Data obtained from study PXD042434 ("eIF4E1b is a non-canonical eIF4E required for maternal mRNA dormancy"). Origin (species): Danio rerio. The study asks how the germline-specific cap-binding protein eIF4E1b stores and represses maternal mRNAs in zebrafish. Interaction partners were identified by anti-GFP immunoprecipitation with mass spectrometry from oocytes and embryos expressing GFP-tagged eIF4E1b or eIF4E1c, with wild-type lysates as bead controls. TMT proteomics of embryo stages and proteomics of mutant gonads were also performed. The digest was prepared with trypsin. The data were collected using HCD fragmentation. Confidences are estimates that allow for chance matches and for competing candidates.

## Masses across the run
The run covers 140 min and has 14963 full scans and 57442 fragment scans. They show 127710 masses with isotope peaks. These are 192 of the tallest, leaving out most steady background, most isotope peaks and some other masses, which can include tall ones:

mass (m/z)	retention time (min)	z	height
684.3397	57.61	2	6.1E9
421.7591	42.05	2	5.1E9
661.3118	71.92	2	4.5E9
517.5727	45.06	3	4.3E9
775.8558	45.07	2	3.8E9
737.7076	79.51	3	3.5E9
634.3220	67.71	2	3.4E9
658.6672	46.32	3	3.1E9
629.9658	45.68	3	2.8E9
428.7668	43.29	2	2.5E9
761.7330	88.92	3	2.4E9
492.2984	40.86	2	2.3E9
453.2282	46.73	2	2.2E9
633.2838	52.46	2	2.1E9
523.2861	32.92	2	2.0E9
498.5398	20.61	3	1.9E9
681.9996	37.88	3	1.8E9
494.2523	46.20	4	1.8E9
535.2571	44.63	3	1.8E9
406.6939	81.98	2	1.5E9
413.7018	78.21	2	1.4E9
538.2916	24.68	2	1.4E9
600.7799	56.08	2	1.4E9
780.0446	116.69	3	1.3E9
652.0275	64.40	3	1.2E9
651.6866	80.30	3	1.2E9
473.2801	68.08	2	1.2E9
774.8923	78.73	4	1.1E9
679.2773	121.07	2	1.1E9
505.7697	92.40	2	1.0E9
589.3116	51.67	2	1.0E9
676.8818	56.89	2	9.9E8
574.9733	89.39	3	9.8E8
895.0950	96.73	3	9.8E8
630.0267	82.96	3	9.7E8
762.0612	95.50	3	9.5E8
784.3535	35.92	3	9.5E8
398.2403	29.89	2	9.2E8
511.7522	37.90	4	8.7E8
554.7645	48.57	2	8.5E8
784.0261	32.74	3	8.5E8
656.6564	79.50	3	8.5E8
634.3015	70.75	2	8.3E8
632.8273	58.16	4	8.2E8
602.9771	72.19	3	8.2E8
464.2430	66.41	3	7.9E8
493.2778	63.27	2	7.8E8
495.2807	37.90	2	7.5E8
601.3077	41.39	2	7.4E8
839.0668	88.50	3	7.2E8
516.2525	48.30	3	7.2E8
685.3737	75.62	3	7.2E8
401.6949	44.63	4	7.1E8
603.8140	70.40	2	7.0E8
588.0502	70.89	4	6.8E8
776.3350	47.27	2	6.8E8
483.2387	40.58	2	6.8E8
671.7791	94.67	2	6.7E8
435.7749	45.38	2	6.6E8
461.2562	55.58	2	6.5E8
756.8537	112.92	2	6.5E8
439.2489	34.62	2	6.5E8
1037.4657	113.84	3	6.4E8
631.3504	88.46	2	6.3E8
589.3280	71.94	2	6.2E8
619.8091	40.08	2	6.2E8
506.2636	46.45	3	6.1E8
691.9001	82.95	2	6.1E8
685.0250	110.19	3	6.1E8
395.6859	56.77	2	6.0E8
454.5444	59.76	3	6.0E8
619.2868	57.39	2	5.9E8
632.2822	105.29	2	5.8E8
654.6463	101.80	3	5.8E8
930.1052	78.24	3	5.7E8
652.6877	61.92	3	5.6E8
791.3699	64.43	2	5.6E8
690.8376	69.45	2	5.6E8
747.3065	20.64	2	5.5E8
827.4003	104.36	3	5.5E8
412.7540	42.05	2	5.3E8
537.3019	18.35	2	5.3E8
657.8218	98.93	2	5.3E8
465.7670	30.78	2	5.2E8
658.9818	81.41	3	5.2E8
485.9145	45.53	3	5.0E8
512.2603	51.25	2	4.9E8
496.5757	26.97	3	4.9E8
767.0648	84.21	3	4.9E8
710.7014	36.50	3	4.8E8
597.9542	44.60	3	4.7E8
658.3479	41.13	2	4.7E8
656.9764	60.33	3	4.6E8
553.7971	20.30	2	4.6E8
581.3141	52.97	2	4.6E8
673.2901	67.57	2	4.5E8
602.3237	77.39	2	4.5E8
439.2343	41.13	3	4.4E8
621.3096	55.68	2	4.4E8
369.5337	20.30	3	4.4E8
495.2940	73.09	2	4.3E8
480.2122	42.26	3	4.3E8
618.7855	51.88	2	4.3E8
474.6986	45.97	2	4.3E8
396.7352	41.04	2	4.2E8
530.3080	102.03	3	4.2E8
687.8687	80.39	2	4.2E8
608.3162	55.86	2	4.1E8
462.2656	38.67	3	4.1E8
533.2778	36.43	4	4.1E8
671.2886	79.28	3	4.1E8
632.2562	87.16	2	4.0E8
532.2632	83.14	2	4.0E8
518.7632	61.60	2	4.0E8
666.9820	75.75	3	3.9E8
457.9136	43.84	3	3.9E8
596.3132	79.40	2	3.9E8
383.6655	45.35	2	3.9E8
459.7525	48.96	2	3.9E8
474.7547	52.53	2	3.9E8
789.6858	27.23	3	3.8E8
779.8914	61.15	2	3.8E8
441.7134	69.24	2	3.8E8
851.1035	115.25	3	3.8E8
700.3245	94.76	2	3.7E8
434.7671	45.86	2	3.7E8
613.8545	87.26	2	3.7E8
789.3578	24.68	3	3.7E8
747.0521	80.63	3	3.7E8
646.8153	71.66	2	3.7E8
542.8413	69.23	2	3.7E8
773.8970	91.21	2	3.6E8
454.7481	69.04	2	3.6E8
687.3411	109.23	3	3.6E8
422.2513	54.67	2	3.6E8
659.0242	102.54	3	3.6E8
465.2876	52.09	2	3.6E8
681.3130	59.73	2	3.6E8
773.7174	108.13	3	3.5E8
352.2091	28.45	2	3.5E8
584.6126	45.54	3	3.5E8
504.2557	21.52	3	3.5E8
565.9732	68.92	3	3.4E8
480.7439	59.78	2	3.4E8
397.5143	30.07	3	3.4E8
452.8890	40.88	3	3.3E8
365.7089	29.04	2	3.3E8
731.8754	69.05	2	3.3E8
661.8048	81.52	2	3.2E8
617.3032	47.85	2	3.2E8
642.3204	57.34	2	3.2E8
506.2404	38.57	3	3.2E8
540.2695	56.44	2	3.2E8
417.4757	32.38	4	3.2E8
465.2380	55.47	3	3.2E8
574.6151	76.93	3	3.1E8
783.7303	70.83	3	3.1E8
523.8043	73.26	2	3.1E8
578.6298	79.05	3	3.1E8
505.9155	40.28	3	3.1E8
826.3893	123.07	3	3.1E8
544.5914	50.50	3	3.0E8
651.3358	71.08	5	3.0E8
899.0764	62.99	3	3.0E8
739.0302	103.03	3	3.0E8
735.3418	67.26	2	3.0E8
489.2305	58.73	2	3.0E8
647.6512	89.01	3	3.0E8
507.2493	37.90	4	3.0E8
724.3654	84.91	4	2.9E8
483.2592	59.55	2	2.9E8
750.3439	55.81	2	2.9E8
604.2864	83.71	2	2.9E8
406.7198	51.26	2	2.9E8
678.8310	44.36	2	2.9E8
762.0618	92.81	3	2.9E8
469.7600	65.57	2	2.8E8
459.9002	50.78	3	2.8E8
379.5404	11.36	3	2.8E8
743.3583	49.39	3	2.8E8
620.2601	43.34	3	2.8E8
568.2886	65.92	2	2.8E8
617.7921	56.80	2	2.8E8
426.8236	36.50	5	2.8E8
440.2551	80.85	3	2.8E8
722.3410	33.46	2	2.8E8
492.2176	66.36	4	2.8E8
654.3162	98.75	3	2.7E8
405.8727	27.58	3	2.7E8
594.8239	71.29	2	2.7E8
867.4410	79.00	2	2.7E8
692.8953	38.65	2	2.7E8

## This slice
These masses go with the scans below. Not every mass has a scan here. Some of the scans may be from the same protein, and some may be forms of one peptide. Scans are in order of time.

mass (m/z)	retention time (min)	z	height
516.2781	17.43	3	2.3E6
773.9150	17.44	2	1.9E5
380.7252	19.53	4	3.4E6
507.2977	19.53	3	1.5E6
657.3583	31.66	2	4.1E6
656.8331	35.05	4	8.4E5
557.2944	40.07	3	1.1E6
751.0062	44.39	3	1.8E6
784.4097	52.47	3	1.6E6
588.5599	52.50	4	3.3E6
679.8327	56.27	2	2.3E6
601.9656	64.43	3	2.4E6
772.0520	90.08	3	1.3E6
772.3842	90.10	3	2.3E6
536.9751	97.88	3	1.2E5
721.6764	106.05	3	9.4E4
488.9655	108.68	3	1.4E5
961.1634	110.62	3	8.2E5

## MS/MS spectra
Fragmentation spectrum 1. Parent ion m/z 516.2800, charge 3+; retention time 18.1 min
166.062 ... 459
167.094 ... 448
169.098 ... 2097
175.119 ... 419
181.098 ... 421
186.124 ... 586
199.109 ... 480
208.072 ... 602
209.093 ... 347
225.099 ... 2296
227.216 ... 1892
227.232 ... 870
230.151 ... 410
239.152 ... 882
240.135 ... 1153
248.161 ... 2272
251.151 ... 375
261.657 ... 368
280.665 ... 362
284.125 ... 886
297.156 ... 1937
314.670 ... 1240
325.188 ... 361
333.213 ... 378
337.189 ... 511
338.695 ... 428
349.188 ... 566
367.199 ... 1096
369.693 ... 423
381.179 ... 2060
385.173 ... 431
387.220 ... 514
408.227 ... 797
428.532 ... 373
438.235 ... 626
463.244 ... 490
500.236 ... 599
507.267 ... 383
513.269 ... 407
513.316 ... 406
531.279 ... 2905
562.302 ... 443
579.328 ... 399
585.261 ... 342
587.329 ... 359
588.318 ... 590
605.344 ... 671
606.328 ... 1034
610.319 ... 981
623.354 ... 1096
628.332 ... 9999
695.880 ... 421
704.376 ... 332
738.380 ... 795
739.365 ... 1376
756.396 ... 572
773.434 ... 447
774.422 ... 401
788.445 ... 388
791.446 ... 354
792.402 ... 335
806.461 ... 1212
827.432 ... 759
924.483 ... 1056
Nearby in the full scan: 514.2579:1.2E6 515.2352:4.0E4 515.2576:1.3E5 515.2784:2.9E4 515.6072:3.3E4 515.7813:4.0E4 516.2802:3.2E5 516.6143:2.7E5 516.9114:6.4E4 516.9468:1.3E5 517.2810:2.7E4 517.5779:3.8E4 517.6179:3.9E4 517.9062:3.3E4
Peak annotations: 248.161 = y2 +TK; 531.279 = y5 +PAD; 628.332 = y6 +P; 314.670 = y6++; 756.396 = y7 +Q; 827.432 = y8 +A; 924.483 = y9 +P; 513.269 = y10++ +T; 261.657 = b5++; 623.354 = b6 +T; 791.446 = b8 +PA; 230.151 = y2-H2O; 610.319 = y6-H2O; 738.380 = y7-H2O; 739.365 = y7-NH3; 369.693 = y7-H2O++; 239.152 = b2-H2O; 240.135 = b2-NH3; 337.189 = b3-NH3; 169.098 = b3-NH3++; 408.227 = b4-NH3; 605.344 = b6-H2O; 606.328 = b6-NH3; 773.434 = b8-H2O; 774.422 = b8-NH3; 387.220 = b8-H2O++; 181.098 = int(PT-H2O); 199.109 = int(PT); 284.125 = int(PAD); 297.156 = int(PAQ); 367.199 = int(PAPT); 381.179 = int(PPAD); 385.173 = int(PADT); 562.302 = int(PAQPPA)
Candidate: QKPAPTPAQPPADTK [almost certain, 99%]
From: Metadherin a (mtdha, A0A2R8QJH1)

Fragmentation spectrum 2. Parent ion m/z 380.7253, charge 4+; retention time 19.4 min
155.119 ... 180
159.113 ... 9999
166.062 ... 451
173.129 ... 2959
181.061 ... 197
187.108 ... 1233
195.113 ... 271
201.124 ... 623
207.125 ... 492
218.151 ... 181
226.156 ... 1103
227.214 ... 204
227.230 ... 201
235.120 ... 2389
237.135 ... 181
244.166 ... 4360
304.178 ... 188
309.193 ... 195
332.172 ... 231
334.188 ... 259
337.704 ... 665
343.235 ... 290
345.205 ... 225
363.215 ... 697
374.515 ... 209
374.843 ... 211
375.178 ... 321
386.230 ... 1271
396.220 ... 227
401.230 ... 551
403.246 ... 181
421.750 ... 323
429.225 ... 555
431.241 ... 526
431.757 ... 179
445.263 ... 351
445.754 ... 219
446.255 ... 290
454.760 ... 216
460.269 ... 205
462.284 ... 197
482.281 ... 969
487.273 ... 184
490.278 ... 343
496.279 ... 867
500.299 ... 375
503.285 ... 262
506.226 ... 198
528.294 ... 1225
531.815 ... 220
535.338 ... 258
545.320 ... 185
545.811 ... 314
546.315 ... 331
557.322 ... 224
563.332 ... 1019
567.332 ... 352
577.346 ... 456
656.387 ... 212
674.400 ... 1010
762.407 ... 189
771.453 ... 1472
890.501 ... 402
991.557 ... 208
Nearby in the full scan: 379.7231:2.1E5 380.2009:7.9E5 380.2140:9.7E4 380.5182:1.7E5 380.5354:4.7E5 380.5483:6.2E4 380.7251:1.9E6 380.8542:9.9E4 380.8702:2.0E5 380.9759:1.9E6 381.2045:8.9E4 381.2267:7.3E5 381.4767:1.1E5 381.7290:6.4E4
Peak annotations: 244.166 = y2 +PK; 343.235 = y3 +V; 577.346 = y5 +PH; 674.400 = y6 +P; 337.704 = y6++; 771.453 = y7 +P; 386.230 = y7++; 454.760 = y8++ +H; 503.285 = y9++ +P; 567.332 = y10++ +K; 445.263 = y12+++ +TV; 187.108 = b2 +SV; 226.156 = y2-H2O; 462.284 = y4-H2O; 159.113 = a2; 173.129 = int(VT-CO); 195.113 = int(PP); 201.124 = int(VT); 207.125 = int(PH-CO); 235.120 = int(PH); 237.135 = int(HV); 332.172 = int(PHP); 334.188 = int(PHV); 363.215 = int(KPH); 429.225 = int(PHPP); 431.241 = int(PPHV); 460.269 = int(KPHP); 528.294 = int(PPPHV)
Candidate: SVTVKPHPPPHVPK [almost certain, 99%]
From: Metadherin a (mtdha, A0A2R8QJH1)

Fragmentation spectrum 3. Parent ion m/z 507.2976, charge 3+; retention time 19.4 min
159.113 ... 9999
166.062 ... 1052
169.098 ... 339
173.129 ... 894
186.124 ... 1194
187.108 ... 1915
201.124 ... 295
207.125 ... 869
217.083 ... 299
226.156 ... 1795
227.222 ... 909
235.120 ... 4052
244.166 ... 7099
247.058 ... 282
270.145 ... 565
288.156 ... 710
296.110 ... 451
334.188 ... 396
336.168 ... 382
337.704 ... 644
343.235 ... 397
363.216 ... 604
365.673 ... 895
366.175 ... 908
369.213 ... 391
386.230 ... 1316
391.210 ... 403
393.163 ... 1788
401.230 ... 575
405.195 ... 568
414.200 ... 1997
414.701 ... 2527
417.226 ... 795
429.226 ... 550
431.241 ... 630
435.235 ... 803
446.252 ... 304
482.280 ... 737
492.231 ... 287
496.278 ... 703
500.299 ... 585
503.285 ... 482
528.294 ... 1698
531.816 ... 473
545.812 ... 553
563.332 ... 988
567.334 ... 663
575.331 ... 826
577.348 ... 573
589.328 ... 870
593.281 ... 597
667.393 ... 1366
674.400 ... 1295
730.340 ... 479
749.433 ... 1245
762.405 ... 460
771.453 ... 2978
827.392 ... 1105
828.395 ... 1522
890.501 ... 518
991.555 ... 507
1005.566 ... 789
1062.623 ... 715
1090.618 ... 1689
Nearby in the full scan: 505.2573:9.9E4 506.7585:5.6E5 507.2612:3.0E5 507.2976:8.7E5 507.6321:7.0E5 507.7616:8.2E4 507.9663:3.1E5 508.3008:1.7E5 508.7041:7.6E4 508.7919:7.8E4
Same neutral mass as scan 2, at another charge and at about the same time. Shared peaks include that scan's y3, y5, y6, y6++, y7, y7++, y9++ and y10++.
Peak annotations: 244.166 = y2 +PK; 343.235 = y3 +V; 577.348 = y5 +PH; 674.400 = y6 +P; 337.704 = y6++; 771.453 = y7 +P; 386.230 = y7++; 1005.566 = y9 +PH; 503.285 = y9++; 567.334 = y10++ +K; 667.393 = y12++ +TV; 187.108 = b2 +SV; 288.156 = b3 +T; 749.433 = b7; 589.328 = b11++; 226.156 = y2-H2O; 169.098 = b2-H2O; 270.145 = b3-H2O; 369.213 = b4-H2O; 159.113 = a2; 173.129 = int(VT-CO); 201.124 = int(VT); 207.125 = int(PH-CO); 235.120 = int(PH); 334.188 = int(PHV); 363.216 = int(KPH); 429.226 = int(PHPP); 431.241 = int(PPHV); 528.294 = int(PPPHV)
Candidate: SVTVKPHPPPHVPK [almost certain, 99%]
From: Metadherin a (mtdha, A0A2R8QJH1)

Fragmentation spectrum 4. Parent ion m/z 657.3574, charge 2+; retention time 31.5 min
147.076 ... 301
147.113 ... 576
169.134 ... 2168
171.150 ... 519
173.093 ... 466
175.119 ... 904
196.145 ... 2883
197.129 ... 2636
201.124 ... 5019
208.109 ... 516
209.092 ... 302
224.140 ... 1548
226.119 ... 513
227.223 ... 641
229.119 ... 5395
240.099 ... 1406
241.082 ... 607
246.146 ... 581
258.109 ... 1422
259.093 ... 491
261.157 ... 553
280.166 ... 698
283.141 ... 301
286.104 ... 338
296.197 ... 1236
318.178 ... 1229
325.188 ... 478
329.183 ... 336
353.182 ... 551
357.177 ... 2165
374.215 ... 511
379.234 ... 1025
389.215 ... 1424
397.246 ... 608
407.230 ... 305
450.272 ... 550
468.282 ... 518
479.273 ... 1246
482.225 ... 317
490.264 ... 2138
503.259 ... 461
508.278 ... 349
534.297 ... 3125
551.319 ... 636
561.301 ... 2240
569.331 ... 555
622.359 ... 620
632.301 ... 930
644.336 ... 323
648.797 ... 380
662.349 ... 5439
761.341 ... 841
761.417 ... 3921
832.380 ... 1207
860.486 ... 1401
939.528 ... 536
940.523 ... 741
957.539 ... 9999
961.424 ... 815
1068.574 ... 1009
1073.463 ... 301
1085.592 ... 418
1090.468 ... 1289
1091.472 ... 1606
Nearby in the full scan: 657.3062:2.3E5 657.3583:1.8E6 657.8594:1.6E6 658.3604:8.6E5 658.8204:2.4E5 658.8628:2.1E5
Peak annotations: 147.113 = y1 +K; 261.157 = y2 +N; 318.178 = y3 +G; 389.215 = y4 +A; 490.264 = y5 +T; 561.301 = y6 +A; 662.349 = y7 +T; 761.417 = y8 +V; 860.486 = y9 +V; 957.539 = y10 +P; 479.273 = y10++; 1085.592 = y11 +Q; 229.119 = b2 +VE; 357.177 = b3 +Q; 644.336 = y7-H2O; 939.528 = y10-H2O; 1068.574 = y11-NH3; 534.297 = y11-H2O++; 201.124 = a2; 329.183 = a3; 169.134 = int(PV-CO); 173.093 = int(TA); 197.129 = int(PV); 226.119 = int(QP); 240.099 = int(EQ-H2O); 258.109 = int(EQ); 296.197 = int(PVV); 325.188 = int(QPV); 397.246 = int(PVVT); 468.282 = int(PVVTA); 569.331 = int(PVVTAT)
Candidate: VEQPVVTATAGNK [almost certain, 99%]
From: Metadherin a (mtdha, A0A2R8QJH1)

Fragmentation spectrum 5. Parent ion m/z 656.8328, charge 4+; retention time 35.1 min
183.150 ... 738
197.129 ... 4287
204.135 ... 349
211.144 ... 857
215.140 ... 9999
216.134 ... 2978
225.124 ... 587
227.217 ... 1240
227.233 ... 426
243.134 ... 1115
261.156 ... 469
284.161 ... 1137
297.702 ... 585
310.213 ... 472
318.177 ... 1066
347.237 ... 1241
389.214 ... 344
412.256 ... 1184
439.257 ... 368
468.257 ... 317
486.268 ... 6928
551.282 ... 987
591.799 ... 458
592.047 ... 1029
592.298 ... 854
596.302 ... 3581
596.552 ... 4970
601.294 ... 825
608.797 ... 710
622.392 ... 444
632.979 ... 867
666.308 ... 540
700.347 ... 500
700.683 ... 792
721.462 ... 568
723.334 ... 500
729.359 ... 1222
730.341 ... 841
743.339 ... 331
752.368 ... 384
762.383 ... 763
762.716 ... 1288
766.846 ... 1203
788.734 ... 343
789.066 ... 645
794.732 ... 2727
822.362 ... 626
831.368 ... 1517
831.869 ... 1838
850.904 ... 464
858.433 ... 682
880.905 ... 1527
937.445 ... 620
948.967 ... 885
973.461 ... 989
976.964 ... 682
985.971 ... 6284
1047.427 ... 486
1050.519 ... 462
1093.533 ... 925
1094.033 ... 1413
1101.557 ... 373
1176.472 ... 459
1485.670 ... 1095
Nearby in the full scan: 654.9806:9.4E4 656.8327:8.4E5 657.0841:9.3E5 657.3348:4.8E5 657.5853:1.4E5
Peak annotations: 204.135 = y2 +GK; 261.156 = y3 +G; 318.177 = y4 +G; 389.214 = y5 +A; 486.268 = y6 +P; 601.294 = y7 +D; 730.341 = y8 +E; 858.433 = y9 +K; 973.461 = y10 +D; 1101.557 = y11 +K; 551.282 = y11++; 608.797 = y12++ +D; 666.308 = y13++ +D; 723.334 = y14++ +N; 766.846 = y15++ +S; 831.368 = y16++ +E; 880.905 = y17++ +V; 937.445 = y18++ +L; 985.971 = y19++ +P; 700.347 = y20+++ +K; 1093.533 = y21++ +S; 729.359 = y21+++; 794.732 = y23+++ +PV; 596.302 = y23++++; 243.134 = b2 +EI; 439.257 = b4 +PV; 762.383 = b14++; 822.362 = y16-H2O++; 976.964 = y19-H2O++; 225.124 = b2-H2O; 215.140 = a2; 183.150 = int(IP-CO); 197.129 = int(PV); 211.144 = int(IP); 216.134 = int(SK); 284.161 = int(PVS); 310.213 = int(IPV); 412.256 = int(PVSK); 622.392 = int(PVSKPL); 596.552 = y23++++ 13C; 700.683 = y20+++ 13C; 831.869 = y16++ 13C; 1094.033 = y21++ 13C
Candidate: EIPVSKPLVESNDDKDKEDPAGGGK [almost certain, 99%]
From: Metadherin a (mtdha, A0A2R8QJH1)

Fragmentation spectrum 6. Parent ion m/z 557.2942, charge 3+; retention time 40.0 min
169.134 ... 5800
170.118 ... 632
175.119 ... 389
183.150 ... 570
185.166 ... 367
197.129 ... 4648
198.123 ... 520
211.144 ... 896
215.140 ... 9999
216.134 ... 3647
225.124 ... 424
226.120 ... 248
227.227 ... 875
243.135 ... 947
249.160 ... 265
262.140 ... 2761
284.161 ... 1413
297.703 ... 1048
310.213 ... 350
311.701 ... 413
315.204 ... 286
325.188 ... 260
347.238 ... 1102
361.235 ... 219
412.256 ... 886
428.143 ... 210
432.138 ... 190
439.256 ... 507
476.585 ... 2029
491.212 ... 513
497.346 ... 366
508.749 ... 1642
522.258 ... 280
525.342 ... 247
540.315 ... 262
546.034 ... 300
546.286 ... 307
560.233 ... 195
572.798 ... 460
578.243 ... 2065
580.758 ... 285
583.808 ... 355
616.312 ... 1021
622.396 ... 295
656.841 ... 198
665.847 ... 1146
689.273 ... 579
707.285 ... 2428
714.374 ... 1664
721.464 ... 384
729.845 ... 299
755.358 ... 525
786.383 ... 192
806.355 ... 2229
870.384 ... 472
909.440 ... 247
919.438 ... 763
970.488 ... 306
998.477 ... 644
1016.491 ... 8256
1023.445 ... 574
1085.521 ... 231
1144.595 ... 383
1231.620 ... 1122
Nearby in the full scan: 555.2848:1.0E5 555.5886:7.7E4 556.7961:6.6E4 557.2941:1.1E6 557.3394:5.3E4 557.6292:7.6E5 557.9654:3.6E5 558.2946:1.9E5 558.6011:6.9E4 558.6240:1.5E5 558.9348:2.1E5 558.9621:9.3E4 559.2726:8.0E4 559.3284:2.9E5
Relative to scan 5, this peptide measures about 954.44 Da lighter. Recurring here: scan 5's b2 and b4. Moved by the same mass, divided by the ion's charge: that scan's y19++ to 508.749 (y9++ here), y21++ to 616.312 (y11++ here), y23+++ to 476.585 (y13+++ here).
Peak annotations: 262.140 = y2 +DK; 491.212 = y4 +ND; 578.243 = y5 +S; 707.285 = y6 +E; 806.355 = y7 +V; 919.438 = y8 +L; 1016.491 = y9 +P; 508.749 = y9++; 1144.595 = y10 +K; 572.798 = y10++; 1231.620 = y11 +S; 616.312 = y11++; 665.847 = y12++ +V; 714.374 = y13++ +P; 476.585 = y13+++; 243.135 = b2 +EI; 439.256 = b4 +PV; 560.233 = y5-H2O; 689.273 = y6-H2O; 998.477 = y9-H2O; 656.841 = y12-H2O++; 225.124 = b2-H2O; 215.140 = a2; 169.134 = int(PV-CO); 183.150 = int(IP-CO); 197.129 = int(PV); 198.123 = int(SK-H2O); 211.144 = int(IP); 216.134 = int(SK); 284.161 = int(PVS); 310.213 = int(IPV); 315.204 = int(VSK); 412.256 = int(PVSK); 432.138 = int(SNDD); 622.396 = int(PVSKPL)
Candidate: EIPVSKPLVESNDDK [almost certain, 99%]
From: Metadherin a (mtdha, A0A2R8QJH1)

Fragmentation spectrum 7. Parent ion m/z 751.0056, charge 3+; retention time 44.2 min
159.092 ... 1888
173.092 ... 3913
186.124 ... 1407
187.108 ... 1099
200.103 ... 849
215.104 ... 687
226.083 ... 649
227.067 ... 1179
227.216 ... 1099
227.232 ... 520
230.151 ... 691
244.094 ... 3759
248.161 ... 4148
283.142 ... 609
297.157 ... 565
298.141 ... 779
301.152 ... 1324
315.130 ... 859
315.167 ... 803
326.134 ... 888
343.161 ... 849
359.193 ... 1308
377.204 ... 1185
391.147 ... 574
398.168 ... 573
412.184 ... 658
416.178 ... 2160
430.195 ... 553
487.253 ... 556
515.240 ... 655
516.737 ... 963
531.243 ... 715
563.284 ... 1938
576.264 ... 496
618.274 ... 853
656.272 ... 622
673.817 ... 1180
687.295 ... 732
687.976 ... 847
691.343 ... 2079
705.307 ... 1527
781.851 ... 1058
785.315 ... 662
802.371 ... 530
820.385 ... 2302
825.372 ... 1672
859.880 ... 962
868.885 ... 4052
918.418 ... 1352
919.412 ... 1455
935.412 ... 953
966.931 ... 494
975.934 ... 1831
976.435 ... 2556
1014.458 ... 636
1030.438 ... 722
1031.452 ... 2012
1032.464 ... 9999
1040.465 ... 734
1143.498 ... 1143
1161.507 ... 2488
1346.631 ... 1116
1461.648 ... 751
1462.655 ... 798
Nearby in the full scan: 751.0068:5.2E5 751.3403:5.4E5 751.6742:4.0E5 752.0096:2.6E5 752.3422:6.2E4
Peak annotations: 248.161 = y2 +TK; 377.204 = y3 +E; 563.284 = y4 +W; 691.343 = y6 +GA; 820.385 = y7 +E; 935.412 = y8 +D; 1032.464 = y9 +P; 516.737 = y9++; 1161.507 = y10 +E; 1346.631 = y12 +GK; 673.817 = y12++; 1461.648 = y13 +D; 781.851 = y14++ +T; 825.372 = y15++ +S; 868.885 = y16++ +S; 918.418 = y17++ +V; 975.934 = y18++ +D; 173.092 = b2 +TA; 301.152 = b3 +Q; 416.178 = b4 +D; 230.151 = y2-H2O; 359.193 = y3-H2O; 802.371 = y7-H2O; 1014.458 = y9-H2O; 1143.498 = y10-H2O; 859.880 = y16-H2O++; 966.931 = y18-H2O++; 1031.452 = y19-NH3++; 283.142 = b3-H2O; 398.168 = b4-H2O; 186.124 = int(GK); 187.108 = int(VS); 200.103 = int(AQ); 215.104 = int(DV); 244.094 = int(QD); 297.157 = int(GKE-H2O); 315.130 = int(AQD); 315.167 = int(GKE); 343.161 = int(QDV); 391.147 = int(SSTD); 430.195 = int(QDVS); 656.272 = int(PDEGAW); 159.092 = imm. W; 976.435 = y18++ 13C; 1462.655 = y13 13C
Candidate: TAQDVSSTDGKEPDEGAWETK [almost certain, 99%]
From: Metadherin a (mtdha, A0A2R8QJH1)

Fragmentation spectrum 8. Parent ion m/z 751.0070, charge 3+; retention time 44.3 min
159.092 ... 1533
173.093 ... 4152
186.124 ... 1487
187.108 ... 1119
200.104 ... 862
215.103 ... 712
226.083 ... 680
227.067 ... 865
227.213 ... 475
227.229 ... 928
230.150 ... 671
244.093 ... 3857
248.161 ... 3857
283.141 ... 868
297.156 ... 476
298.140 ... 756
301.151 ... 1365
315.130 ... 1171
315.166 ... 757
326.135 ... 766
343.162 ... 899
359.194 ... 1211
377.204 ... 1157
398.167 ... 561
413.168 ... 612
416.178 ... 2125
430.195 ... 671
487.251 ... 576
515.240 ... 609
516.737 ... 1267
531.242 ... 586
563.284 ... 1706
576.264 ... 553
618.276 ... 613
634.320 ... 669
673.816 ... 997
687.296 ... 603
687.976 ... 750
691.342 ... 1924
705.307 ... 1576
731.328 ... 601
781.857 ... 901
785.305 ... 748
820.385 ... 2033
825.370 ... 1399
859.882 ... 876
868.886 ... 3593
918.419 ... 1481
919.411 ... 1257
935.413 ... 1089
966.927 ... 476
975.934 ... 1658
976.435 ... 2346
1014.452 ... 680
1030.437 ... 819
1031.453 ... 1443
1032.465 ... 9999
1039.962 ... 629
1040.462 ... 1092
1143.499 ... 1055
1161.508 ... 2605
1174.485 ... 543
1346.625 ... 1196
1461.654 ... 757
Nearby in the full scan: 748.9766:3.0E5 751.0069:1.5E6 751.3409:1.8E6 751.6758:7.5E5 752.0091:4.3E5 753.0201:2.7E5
The same precursor as scan 7 and at about the same time. Shared peaks include scan 7's y12, y12++, y13, y14++, y15++, y16++, y17++ and y18++.
Peak annotations: 248.161 = y2 +TK; 377.204 = y3 +E; 563.284 = y4 +W; 634.320 = y5 +A; 691.342 = y6 +G; 820.385 = y7 +E; 935.413 = y8 +D; 1032.465 = y9 +P; 516.737 = y9++; 1161.508 = y10 +E; 1346.625 = y12 +GK; 673.816 = y12++; 1461.654 = y13 +D; 731.328 = y13++; 781.857 = y14++ +T; 825.370 = y15++ +S; 868.886 = y16++ +S; 918.419 = y17++ +V; 975.934 = y18++ +D; 1039.962 = y19++ +Q; 173.093 = b2 +TA; 301.151 = b3 +Q; 416.178 = b4 +D; 230.150 = y2-H2O; 359.194 = y3-H2O; 1014.452 = y9-H2O; 1143.499 = y10-H2O; 859.882 = y16-H2O++; 966.927 = y18-H2O++; 1031.453 = y19-NH3++; 283.141 = b3-H2O; 398.167 = b4-H2O; 186.124 = int(GK); 187.108 = int(VS); 200.104 = int(AQ); 215.103 = int(DV); 244.093 = int(QD); 297.156 = int(GKE-H2O); 315.130 = int(AQD); 315.166 = int(GKE); 343.162 = int(QDV); 430.195 = int(QDVS); 159.092 = imm. W; 976.435 = y18++ 13C; 1040.462 = y19++ 13C
Candidate: TAQDVSSTDGKEPDEGAWETK [almost certain, 99%]
From: Metadherin a (mtdha, A0A2R8QJH1)

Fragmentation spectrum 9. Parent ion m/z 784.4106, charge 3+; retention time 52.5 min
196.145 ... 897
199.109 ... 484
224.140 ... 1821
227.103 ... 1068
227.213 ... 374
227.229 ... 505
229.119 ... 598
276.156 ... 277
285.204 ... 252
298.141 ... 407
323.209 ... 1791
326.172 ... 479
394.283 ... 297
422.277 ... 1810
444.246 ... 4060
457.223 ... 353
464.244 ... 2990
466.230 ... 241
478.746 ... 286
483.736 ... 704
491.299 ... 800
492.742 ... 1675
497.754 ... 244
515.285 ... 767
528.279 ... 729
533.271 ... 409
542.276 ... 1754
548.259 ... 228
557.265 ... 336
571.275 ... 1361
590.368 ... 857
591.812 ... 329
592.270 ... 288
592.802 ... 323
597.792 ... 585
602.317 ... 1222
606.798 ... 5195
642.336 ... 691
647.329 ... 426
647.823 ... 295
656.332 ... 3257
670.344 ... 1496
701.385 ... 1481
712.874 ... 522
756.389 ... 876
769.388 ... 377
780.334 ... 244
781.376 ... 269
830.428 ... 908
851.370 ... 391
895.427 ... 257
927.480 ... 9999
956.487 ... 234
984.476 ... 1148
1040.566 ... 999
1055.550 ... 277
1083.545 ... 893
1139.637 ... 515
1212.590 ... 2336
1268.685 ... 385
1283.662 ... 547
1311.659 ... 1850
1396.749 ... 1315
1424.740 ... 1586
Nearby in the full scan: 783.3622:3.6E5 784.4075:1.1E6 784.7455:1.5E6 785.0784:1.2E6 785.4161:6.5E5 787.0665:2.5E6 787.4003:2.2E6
Peak annotations: 276.156 = y2 +EK; 444.246 = y4 +PA; 515.285 = y5 +A; 602.317 = y6 +S; 701.385 = y7 +V; 830.428 = y8 +E; 927.480 = y9 +P; 464.244 = y9++; 1040.566 = y10 +I; 1139.637 = y11 +V; 1268.685 = y12 +E; 285.204 = b2 +KR; 769.388 = b6; 457.223 = b8++ +GS; 984.476 = b9 +A; 492.742 = b9++; 1083.545 = b10 +V; 542.276 = b10++; 1212.590 = b11 +E; 606.798 = b11++; 1311.659 = b12 +V; 656.332 = b12++; 1424.740 = b13 +I; 712.874 = b13++; 895.427 = b8-H2O; 483.736 = b9-H2O++; 533.271 = b10-H2O++; 597.792 = b11-H2O++; 647.329 = b12-H2O++; 647.823 = b12-NH3++; 956.487 = a9; 1055.550 = a10; 1283.662 = a12; 1396.749 = a13; 199.109 = int(PE-CO); 227.103 = int(PE); 229.119 = int(VE); 298.141 = int(PAE); 326.172 = int(PEV)
Candidate: KRPEEEGSAVEVIPEVSAPAEK [almost certain, 99%]
From: Metadherin a (mtdha, A0A2R8QJH1)

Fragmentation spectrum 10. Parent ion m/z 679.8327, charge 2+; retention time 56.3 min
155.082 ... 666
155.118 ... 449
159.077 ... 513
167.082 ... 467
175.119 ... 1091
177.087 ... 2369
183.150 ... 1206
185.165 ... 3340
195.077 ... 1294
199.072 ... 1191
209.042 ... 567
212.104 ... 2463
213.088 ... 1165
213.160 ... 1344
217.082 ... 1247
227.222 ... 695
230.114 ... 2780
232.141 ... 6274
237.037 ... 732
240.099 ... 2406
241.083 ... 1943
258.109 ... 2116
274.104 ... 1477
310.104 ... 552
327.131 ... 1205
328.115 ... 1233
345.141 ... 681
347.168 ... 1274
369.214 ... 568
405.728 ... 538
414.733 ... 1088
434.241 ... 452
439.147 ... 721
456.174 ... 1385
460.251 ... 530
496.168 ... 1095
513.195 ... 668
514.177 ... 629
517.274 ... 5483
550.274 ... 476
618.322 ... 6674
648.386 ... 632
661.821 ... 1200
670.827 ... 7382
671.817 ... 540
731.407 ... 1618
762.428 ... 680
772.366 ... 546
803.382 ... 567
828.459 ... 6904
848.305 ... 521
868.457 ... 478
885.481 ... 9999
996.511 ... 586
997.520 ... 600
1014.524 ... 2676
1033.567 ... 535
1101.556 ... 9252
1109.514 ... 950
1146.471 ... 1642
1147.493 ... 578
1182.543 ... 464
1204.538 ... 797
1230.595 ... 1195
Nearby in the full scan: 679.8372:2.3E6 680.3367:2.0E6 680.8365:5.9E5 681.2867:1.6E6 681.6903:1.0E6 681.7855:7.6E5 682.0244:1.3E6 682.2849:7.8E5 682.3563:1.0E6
Peak annotations: 175.119 = y1 +R; 232.141 = y2 +G; 347.168 = y3 +D; 460.251 = y4 +L; 517.274 = y5 +G; 618.322 = y6 +T; 731.407 = y7 +L; 828.459 = y8 +P; 414.733 = y8++; 885.481 = y9 +G; 1014.524 = y10 +E; 1101.556 = y11 +S; 1230.595 = y12 +E; 258.109 = b2 +QE; 345.141 = b3 +S; 405.728 = y8-H2O++; 868.457 = y9-NH3; 434.241 = y9-H2O++; 996.511 = y10-H2O; 240.099 = b2-H2O; 241.083 = b2-NH3; 327.131 = b3-H2O; 328.115 = b3-NH3; 456.174 = b4-H2O; 513.195 = b5-H2O; 514.177 = b5-NH3; 1109.514 = b11-H2O; 230.114 = a2; 670.827 = prec-H2O++; 155.082 = int(GP); 159.077 = int(TG); 199.072 = int(ES-H2O); 217.082 = int(ES); 274.104 = int(SEG); 369.214 = int(GPLT); 997.520 = y10-H2O 13C
Candidate: QESEGPLTGLDGR [almost certain, 99%]
From: Metadherin a (mtdha, A0A2R8QJH1)

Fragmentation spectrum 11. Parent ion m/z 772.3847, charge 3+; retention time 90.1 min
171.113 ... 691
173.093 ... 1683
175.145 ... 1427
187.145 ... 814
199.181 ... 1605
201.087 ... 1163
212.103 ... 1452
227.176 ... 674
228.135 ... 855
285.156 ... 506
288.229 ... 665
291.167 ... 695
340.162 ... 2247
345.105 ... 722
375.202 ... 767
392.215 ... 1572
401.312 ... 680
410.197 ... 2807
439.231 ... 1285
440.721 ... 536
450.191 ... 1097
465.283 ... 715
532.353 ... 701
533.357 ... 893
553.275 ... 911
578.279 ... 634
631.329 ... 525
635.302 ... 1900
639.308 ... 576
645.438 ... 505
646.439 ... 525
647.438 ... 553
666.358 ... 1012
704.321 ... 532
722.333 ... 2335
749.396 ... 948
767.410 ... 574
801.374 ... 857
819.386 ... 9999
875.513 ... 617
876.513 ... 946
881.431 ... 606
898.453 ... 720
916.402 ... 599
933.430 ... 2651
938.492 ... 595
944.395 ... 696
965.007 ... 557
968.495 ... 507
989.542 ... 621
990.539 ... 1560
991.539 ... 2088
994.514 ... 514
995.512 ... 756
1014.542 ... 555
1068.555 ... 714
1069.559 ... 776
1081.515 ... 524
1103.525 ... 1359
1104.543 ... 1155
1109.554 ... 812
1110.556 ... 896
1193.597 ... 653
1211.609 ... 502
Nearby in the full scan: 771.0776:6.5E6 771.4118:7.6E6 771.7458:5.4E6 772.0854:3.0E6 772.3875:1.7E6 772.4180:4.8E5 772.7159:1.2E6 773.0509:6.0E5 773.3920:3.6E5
Peak annotations: 291.167 = y3 +GSK; 392.215 = y4 +T; 578.279 = y6 +GE; 635.302 = y7 +G; 722.333 = y8 +S; 819.386 = y9 +P; 410.197 = y9++; 933.430 = y10 +N; 1103.525 = y12 +GL; 201.087 = b2 +AE; 639.308 = b6; 1211.609 = b11; 704.321 = y8-H2O; 801.374 = y9-H2O; 916.402 = y10-NH3; 1193.597 = b11-H2O; 173.093 = a2; 171.113 = int(LG); 212.103 = int(PN); 228.135 = int(QV); 285.156 = int(GLN); 340.162 = int(PNQ); 439.231 = int(PNQV); 553.275 = int(PNQVN); 666.358 = int(PNQVNL)
Candidate: AEPNQVNLTMLGLNPSGGETGSK as its M+1 isotope [highly likely, 90%]
From: Metadherin a (mtdha, A0A2R8QJH1)

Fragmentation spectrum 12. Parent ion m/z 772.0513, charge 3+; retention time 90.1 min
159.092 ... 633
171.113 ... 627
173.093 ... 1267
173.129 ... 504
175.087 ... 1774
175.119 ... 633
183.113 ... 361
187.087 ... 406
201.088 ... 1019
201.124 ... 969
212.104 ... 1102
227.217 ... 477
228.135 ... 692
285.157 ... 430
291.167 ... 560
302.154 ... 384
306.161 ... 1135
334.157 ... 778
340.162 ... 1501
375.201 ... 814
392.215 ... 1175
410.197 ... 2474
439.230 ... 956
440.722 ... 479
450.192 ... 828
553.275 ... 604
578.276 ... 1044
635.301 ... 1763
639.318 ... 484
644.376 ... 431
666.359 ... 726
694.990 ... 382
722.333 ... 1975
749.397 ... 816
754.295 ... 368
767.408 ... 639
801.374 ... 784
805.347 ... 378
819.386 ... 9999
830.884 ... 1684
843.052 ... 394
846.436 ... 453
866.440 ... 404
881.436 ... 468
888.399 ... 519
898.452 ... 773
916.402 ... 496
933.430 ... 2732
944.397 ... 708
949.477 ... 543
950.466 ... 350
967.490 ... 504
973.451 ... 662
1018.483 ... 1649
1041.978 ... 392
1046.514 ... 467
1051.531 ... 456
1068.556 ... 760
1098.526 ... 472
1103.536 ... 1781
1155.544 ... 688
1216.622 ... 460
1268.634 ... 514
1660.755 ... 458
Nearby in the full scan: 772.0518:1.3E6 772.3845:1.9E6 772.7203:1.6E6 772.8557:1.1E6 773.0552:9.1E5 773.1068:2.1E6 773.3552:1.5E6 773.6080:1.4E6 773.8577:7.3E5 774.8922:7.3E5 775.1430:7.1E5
Peak annotations: 291.167 = y3 +GSK; 392.215 = y4 +T; 578.276 = y6 +GE; 635.301 = y7 +G; 722.333 = y8 +S; 819.386 = y9 +P; 410.197 = y9++; 933.430 = y10 +N; 1046.514 = y11 +L; 1103.536 = y12 +G; 1216.622 = y13 +L; 201.088 = b2 +AE; 866.440 = b8; 967.490 = b9 +T; 1098.526 = b10 +M; 1268.634 = b12 +LG; 801.374 = y9-H2O; 916.402 = y10-NH3; 949.477 = b9-H2O; 950.466 = b9-NH3; 173.093 = a2; 171.113 = int(LG); 212.104 = int(PN); 228.135 = int(QV); 285.157 = int(GLN); 302.154 = int(MLG); 340.162 = int(PNQ); 439.230 = int(PNQV); 553.275 = int(PNQVN); 666.359 = int(PNQVNL)
Candidate: AEPNQVNLTMLGLNPSGGETGSK [almost certain, 99%]
From: Metadherin a (mtdha, A0A2R8QJH1)
Further peaks fit a co-eluting peptide: FWEVISDEHGIDPTGSYHGDSDLQLDR/4 at m/z 772.86, with 175.119 = y1; 334.157 = b2; 644.376 = y5; 846.436 = y7; 1018.483 = y9; 1155.544 = y10; 1660.755 = y15

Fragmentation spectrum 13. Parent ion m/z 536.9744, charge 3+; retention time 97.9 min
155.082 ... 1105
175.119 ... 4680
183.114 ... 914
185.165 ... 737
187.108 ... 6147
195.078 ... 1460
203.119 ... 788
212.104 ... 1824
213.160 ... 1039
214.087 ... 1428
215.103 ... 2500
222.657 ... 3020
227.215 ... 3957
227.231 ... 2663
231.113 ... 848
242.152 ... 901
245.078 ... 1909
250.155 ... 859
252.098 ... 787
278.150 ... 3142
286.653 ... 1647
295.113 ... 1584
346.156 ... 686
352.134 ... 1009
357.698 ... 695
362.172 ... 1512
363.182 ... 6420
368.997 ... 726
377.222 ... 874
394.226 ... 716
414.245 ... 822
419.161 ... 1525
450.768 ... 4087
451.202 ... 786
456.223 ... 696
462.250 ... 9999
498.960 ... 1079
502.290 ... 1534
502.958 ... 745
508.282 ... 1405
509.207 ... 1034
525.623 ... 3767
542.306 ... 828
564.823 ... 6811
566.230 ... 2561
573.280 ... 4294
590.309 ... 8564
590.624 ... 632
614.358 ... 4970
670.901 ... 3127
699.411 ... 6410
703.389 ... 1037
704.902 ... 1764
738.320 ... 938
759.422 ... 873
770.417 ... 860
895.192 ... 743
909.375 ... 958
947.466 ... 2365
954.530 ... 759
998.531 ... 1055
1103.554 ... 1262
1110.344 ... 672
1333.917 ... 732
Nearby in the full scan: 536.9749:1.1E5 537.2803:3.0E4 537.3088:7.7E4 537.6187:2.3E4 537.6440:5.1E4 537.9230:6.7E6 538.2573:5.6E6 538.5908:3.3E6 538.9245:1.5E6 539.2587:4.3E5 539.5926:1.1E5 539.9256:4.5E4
Peak annotations: 175.119 = y1 +R; 222.657 = y3++ +IR; 394.226 = y6++ +VED; 450.768 = y7++ +I; 508.282 = y8++ +D; 564.823 = y9++ +L; 614.358 = y10++ +V; 670.901 = y11++ +L; 699.411 = y12++ +G; 498.960 = y13+++ +P; 212.104 = b2 +NP; 542.306 = y4-NH3; 770.417 = y6-NH3; 998.531 = y8-NH3; 195.078 = b2-NH3; 252.098 = b3-NH3
Candidate: NPGLVLDIVEDIRR [almost certain, 99%]
From: Deoxyhypusine synthase isoform X1 (dhps, A0AC58IJA2)

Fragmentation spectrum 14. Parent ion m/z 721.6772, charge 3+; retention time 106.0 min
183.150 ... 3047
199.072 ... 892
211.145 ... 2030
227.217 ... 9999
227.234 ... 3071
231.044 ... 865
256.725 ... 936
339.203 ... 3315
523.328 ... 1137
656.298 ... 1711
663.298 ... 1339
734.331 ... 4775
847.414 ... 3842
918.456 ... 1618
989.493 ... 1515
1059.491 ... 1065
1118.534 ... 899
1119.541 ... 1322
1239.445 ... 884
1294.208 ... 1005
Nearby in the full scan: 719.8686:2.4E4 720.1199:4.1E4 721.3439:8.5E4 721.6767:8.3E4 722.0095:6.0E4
Peak annotations: -
Candidate: none found

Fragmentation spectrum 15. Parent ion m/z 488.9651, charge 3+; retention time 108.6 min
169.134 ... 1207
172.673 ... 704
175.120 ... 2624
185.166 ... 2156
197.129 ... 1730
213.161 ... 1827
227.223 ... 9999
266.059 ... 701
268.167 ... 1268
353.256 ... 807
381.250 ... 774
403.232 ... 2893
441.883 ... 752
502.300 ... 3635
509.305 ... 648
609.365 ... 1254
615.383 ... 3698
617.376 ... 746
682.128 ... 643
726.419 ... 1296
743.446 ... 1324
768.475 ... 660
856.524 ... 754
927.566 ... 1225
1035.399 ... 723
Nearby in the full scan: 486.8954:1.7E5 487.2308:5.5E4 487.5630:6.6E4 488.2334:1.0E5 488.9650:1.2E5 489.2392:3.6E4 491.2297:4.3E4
Peak annotations: -
Candidate: not identified

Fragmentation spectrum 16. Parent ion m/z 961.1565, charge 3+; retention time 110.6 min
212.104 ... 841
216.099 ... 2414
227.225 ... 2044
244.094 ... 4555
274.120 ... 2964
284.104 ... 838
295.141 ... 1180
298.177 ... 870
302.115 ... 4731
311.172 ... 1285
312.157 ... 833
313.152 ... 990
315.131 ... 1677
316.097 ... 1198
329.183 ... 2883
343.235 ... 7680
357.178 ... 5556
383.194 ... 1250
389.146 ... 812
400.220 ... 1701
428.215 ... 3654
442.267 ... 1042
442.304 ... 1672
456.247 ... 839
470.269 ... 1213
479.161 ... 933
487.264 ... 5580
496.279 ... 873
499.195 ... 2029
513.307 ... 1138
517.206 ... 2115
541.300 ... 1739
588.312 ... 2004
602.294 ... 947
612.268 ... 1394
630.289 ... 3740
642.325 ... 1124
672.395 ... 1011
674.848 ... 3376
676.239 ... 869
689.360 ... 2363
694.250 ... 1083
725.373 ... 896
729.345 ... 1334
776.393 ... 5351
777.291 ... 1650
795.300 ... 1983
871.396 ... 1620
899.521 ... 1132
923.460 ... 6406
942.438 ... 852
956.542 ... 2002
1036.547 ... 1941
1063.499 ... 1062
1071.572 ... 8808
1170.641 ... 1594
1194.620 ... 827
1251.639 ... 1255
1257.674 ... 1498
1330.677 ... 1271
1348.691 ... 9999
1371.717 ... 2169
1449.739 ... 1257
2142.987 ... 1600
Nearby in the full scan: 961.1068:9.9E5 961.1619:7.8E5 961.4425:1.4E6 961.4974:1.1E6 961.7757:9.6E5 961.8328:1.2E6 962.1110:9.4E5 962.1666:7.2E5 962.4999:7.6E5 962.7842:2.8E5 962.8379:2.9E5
Peak annotations: 343.235 = y3 +PVK; 442.304 = y4 +V; 672.395 = y6 +TE; 899.521 = y9 +GGL; 956.542 = y10 +G; 1071.572 = y11 +N[Deamidated]; 1170.641 = y12 +V; 1257.674 = y13 +S; 1371.717 = y14 +N; 244.094 = b3 +GDA; 357.178 = b4 +I; 541.300 = b6 +IA; 216.099 = a3; 329.183 = a4; 513.307 = a6; 298.177 = int(PVT); 400.220 = int(VNSV); 456.247 = int(PVTSA); 642.325 = int(PVTSAW)
Candidate: GDAIIAPVTSAWNDVNSVN[Deamidated]GGGLTEVPVK [highly likely, 90%]
From: Metadherin a (mtdha, A0A2R8QJH1)

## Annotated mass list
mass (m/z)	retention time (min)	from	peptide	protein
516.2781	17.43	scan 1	QKPAPTPAQPPADTK	mtdha
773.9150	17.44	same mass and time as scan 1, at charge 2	QKPAPTPAQPPADTK	mtdha
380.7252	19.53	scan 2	SVTVKPHPPPHVPK	mtdha
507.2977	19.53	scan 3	SVTVKPHPPPHVPK	mtdha
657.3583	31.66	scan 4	VEQPVVTATAGNK	mtdha
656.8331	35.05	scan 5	EIPVSKPLVESNDDKDKEDPAGGGK	mtdha
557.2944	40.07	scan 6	EIPVSKPLVESNDDK	mtdha
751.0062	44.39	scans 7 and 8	TAQDVSSTDGKEPDEGAWETK	mtdha
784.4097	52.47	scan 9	KRPEEEGSAVEVIPEVSAPAEK	mtdha
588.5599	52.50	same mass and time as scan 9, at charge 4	KRPEEEGSAVEVIPEVSAPAEK	mtdha
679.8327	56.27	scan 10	QESEGPLTGLDGR	mtdha
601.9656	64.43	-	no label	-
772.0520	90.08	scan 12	AEPNQVNLTMLGLNPSGGETGSK	mtdha
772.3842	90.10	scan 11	AEPNQVNLTMLGLNPSGGETGSK as its M+1 isotope	mtdha
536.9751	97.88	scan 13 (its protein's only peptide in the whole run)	NPGLVLDIVEDIRR	dhps (rests on one peptide)
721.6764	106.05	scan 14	no label	-
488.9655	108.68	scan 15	no label	-
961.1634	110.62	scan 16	GDAIIAPVTSAWNDVNSVN[Deamidated]GGGLTEVPVK	mtdha

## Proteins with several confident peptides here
- Scans 1, 2, 3, 4, 5, 6, 7, 8, 9, 10, 11, 12 and 16: 10 peptides of Metadherin a (mtdha, A0A2R8QJH1). These scans cover residues 183-197, 211-231, 264-276, 289-317, 349-361, 364-386, 440-464 and 472-507 of its 543 residues.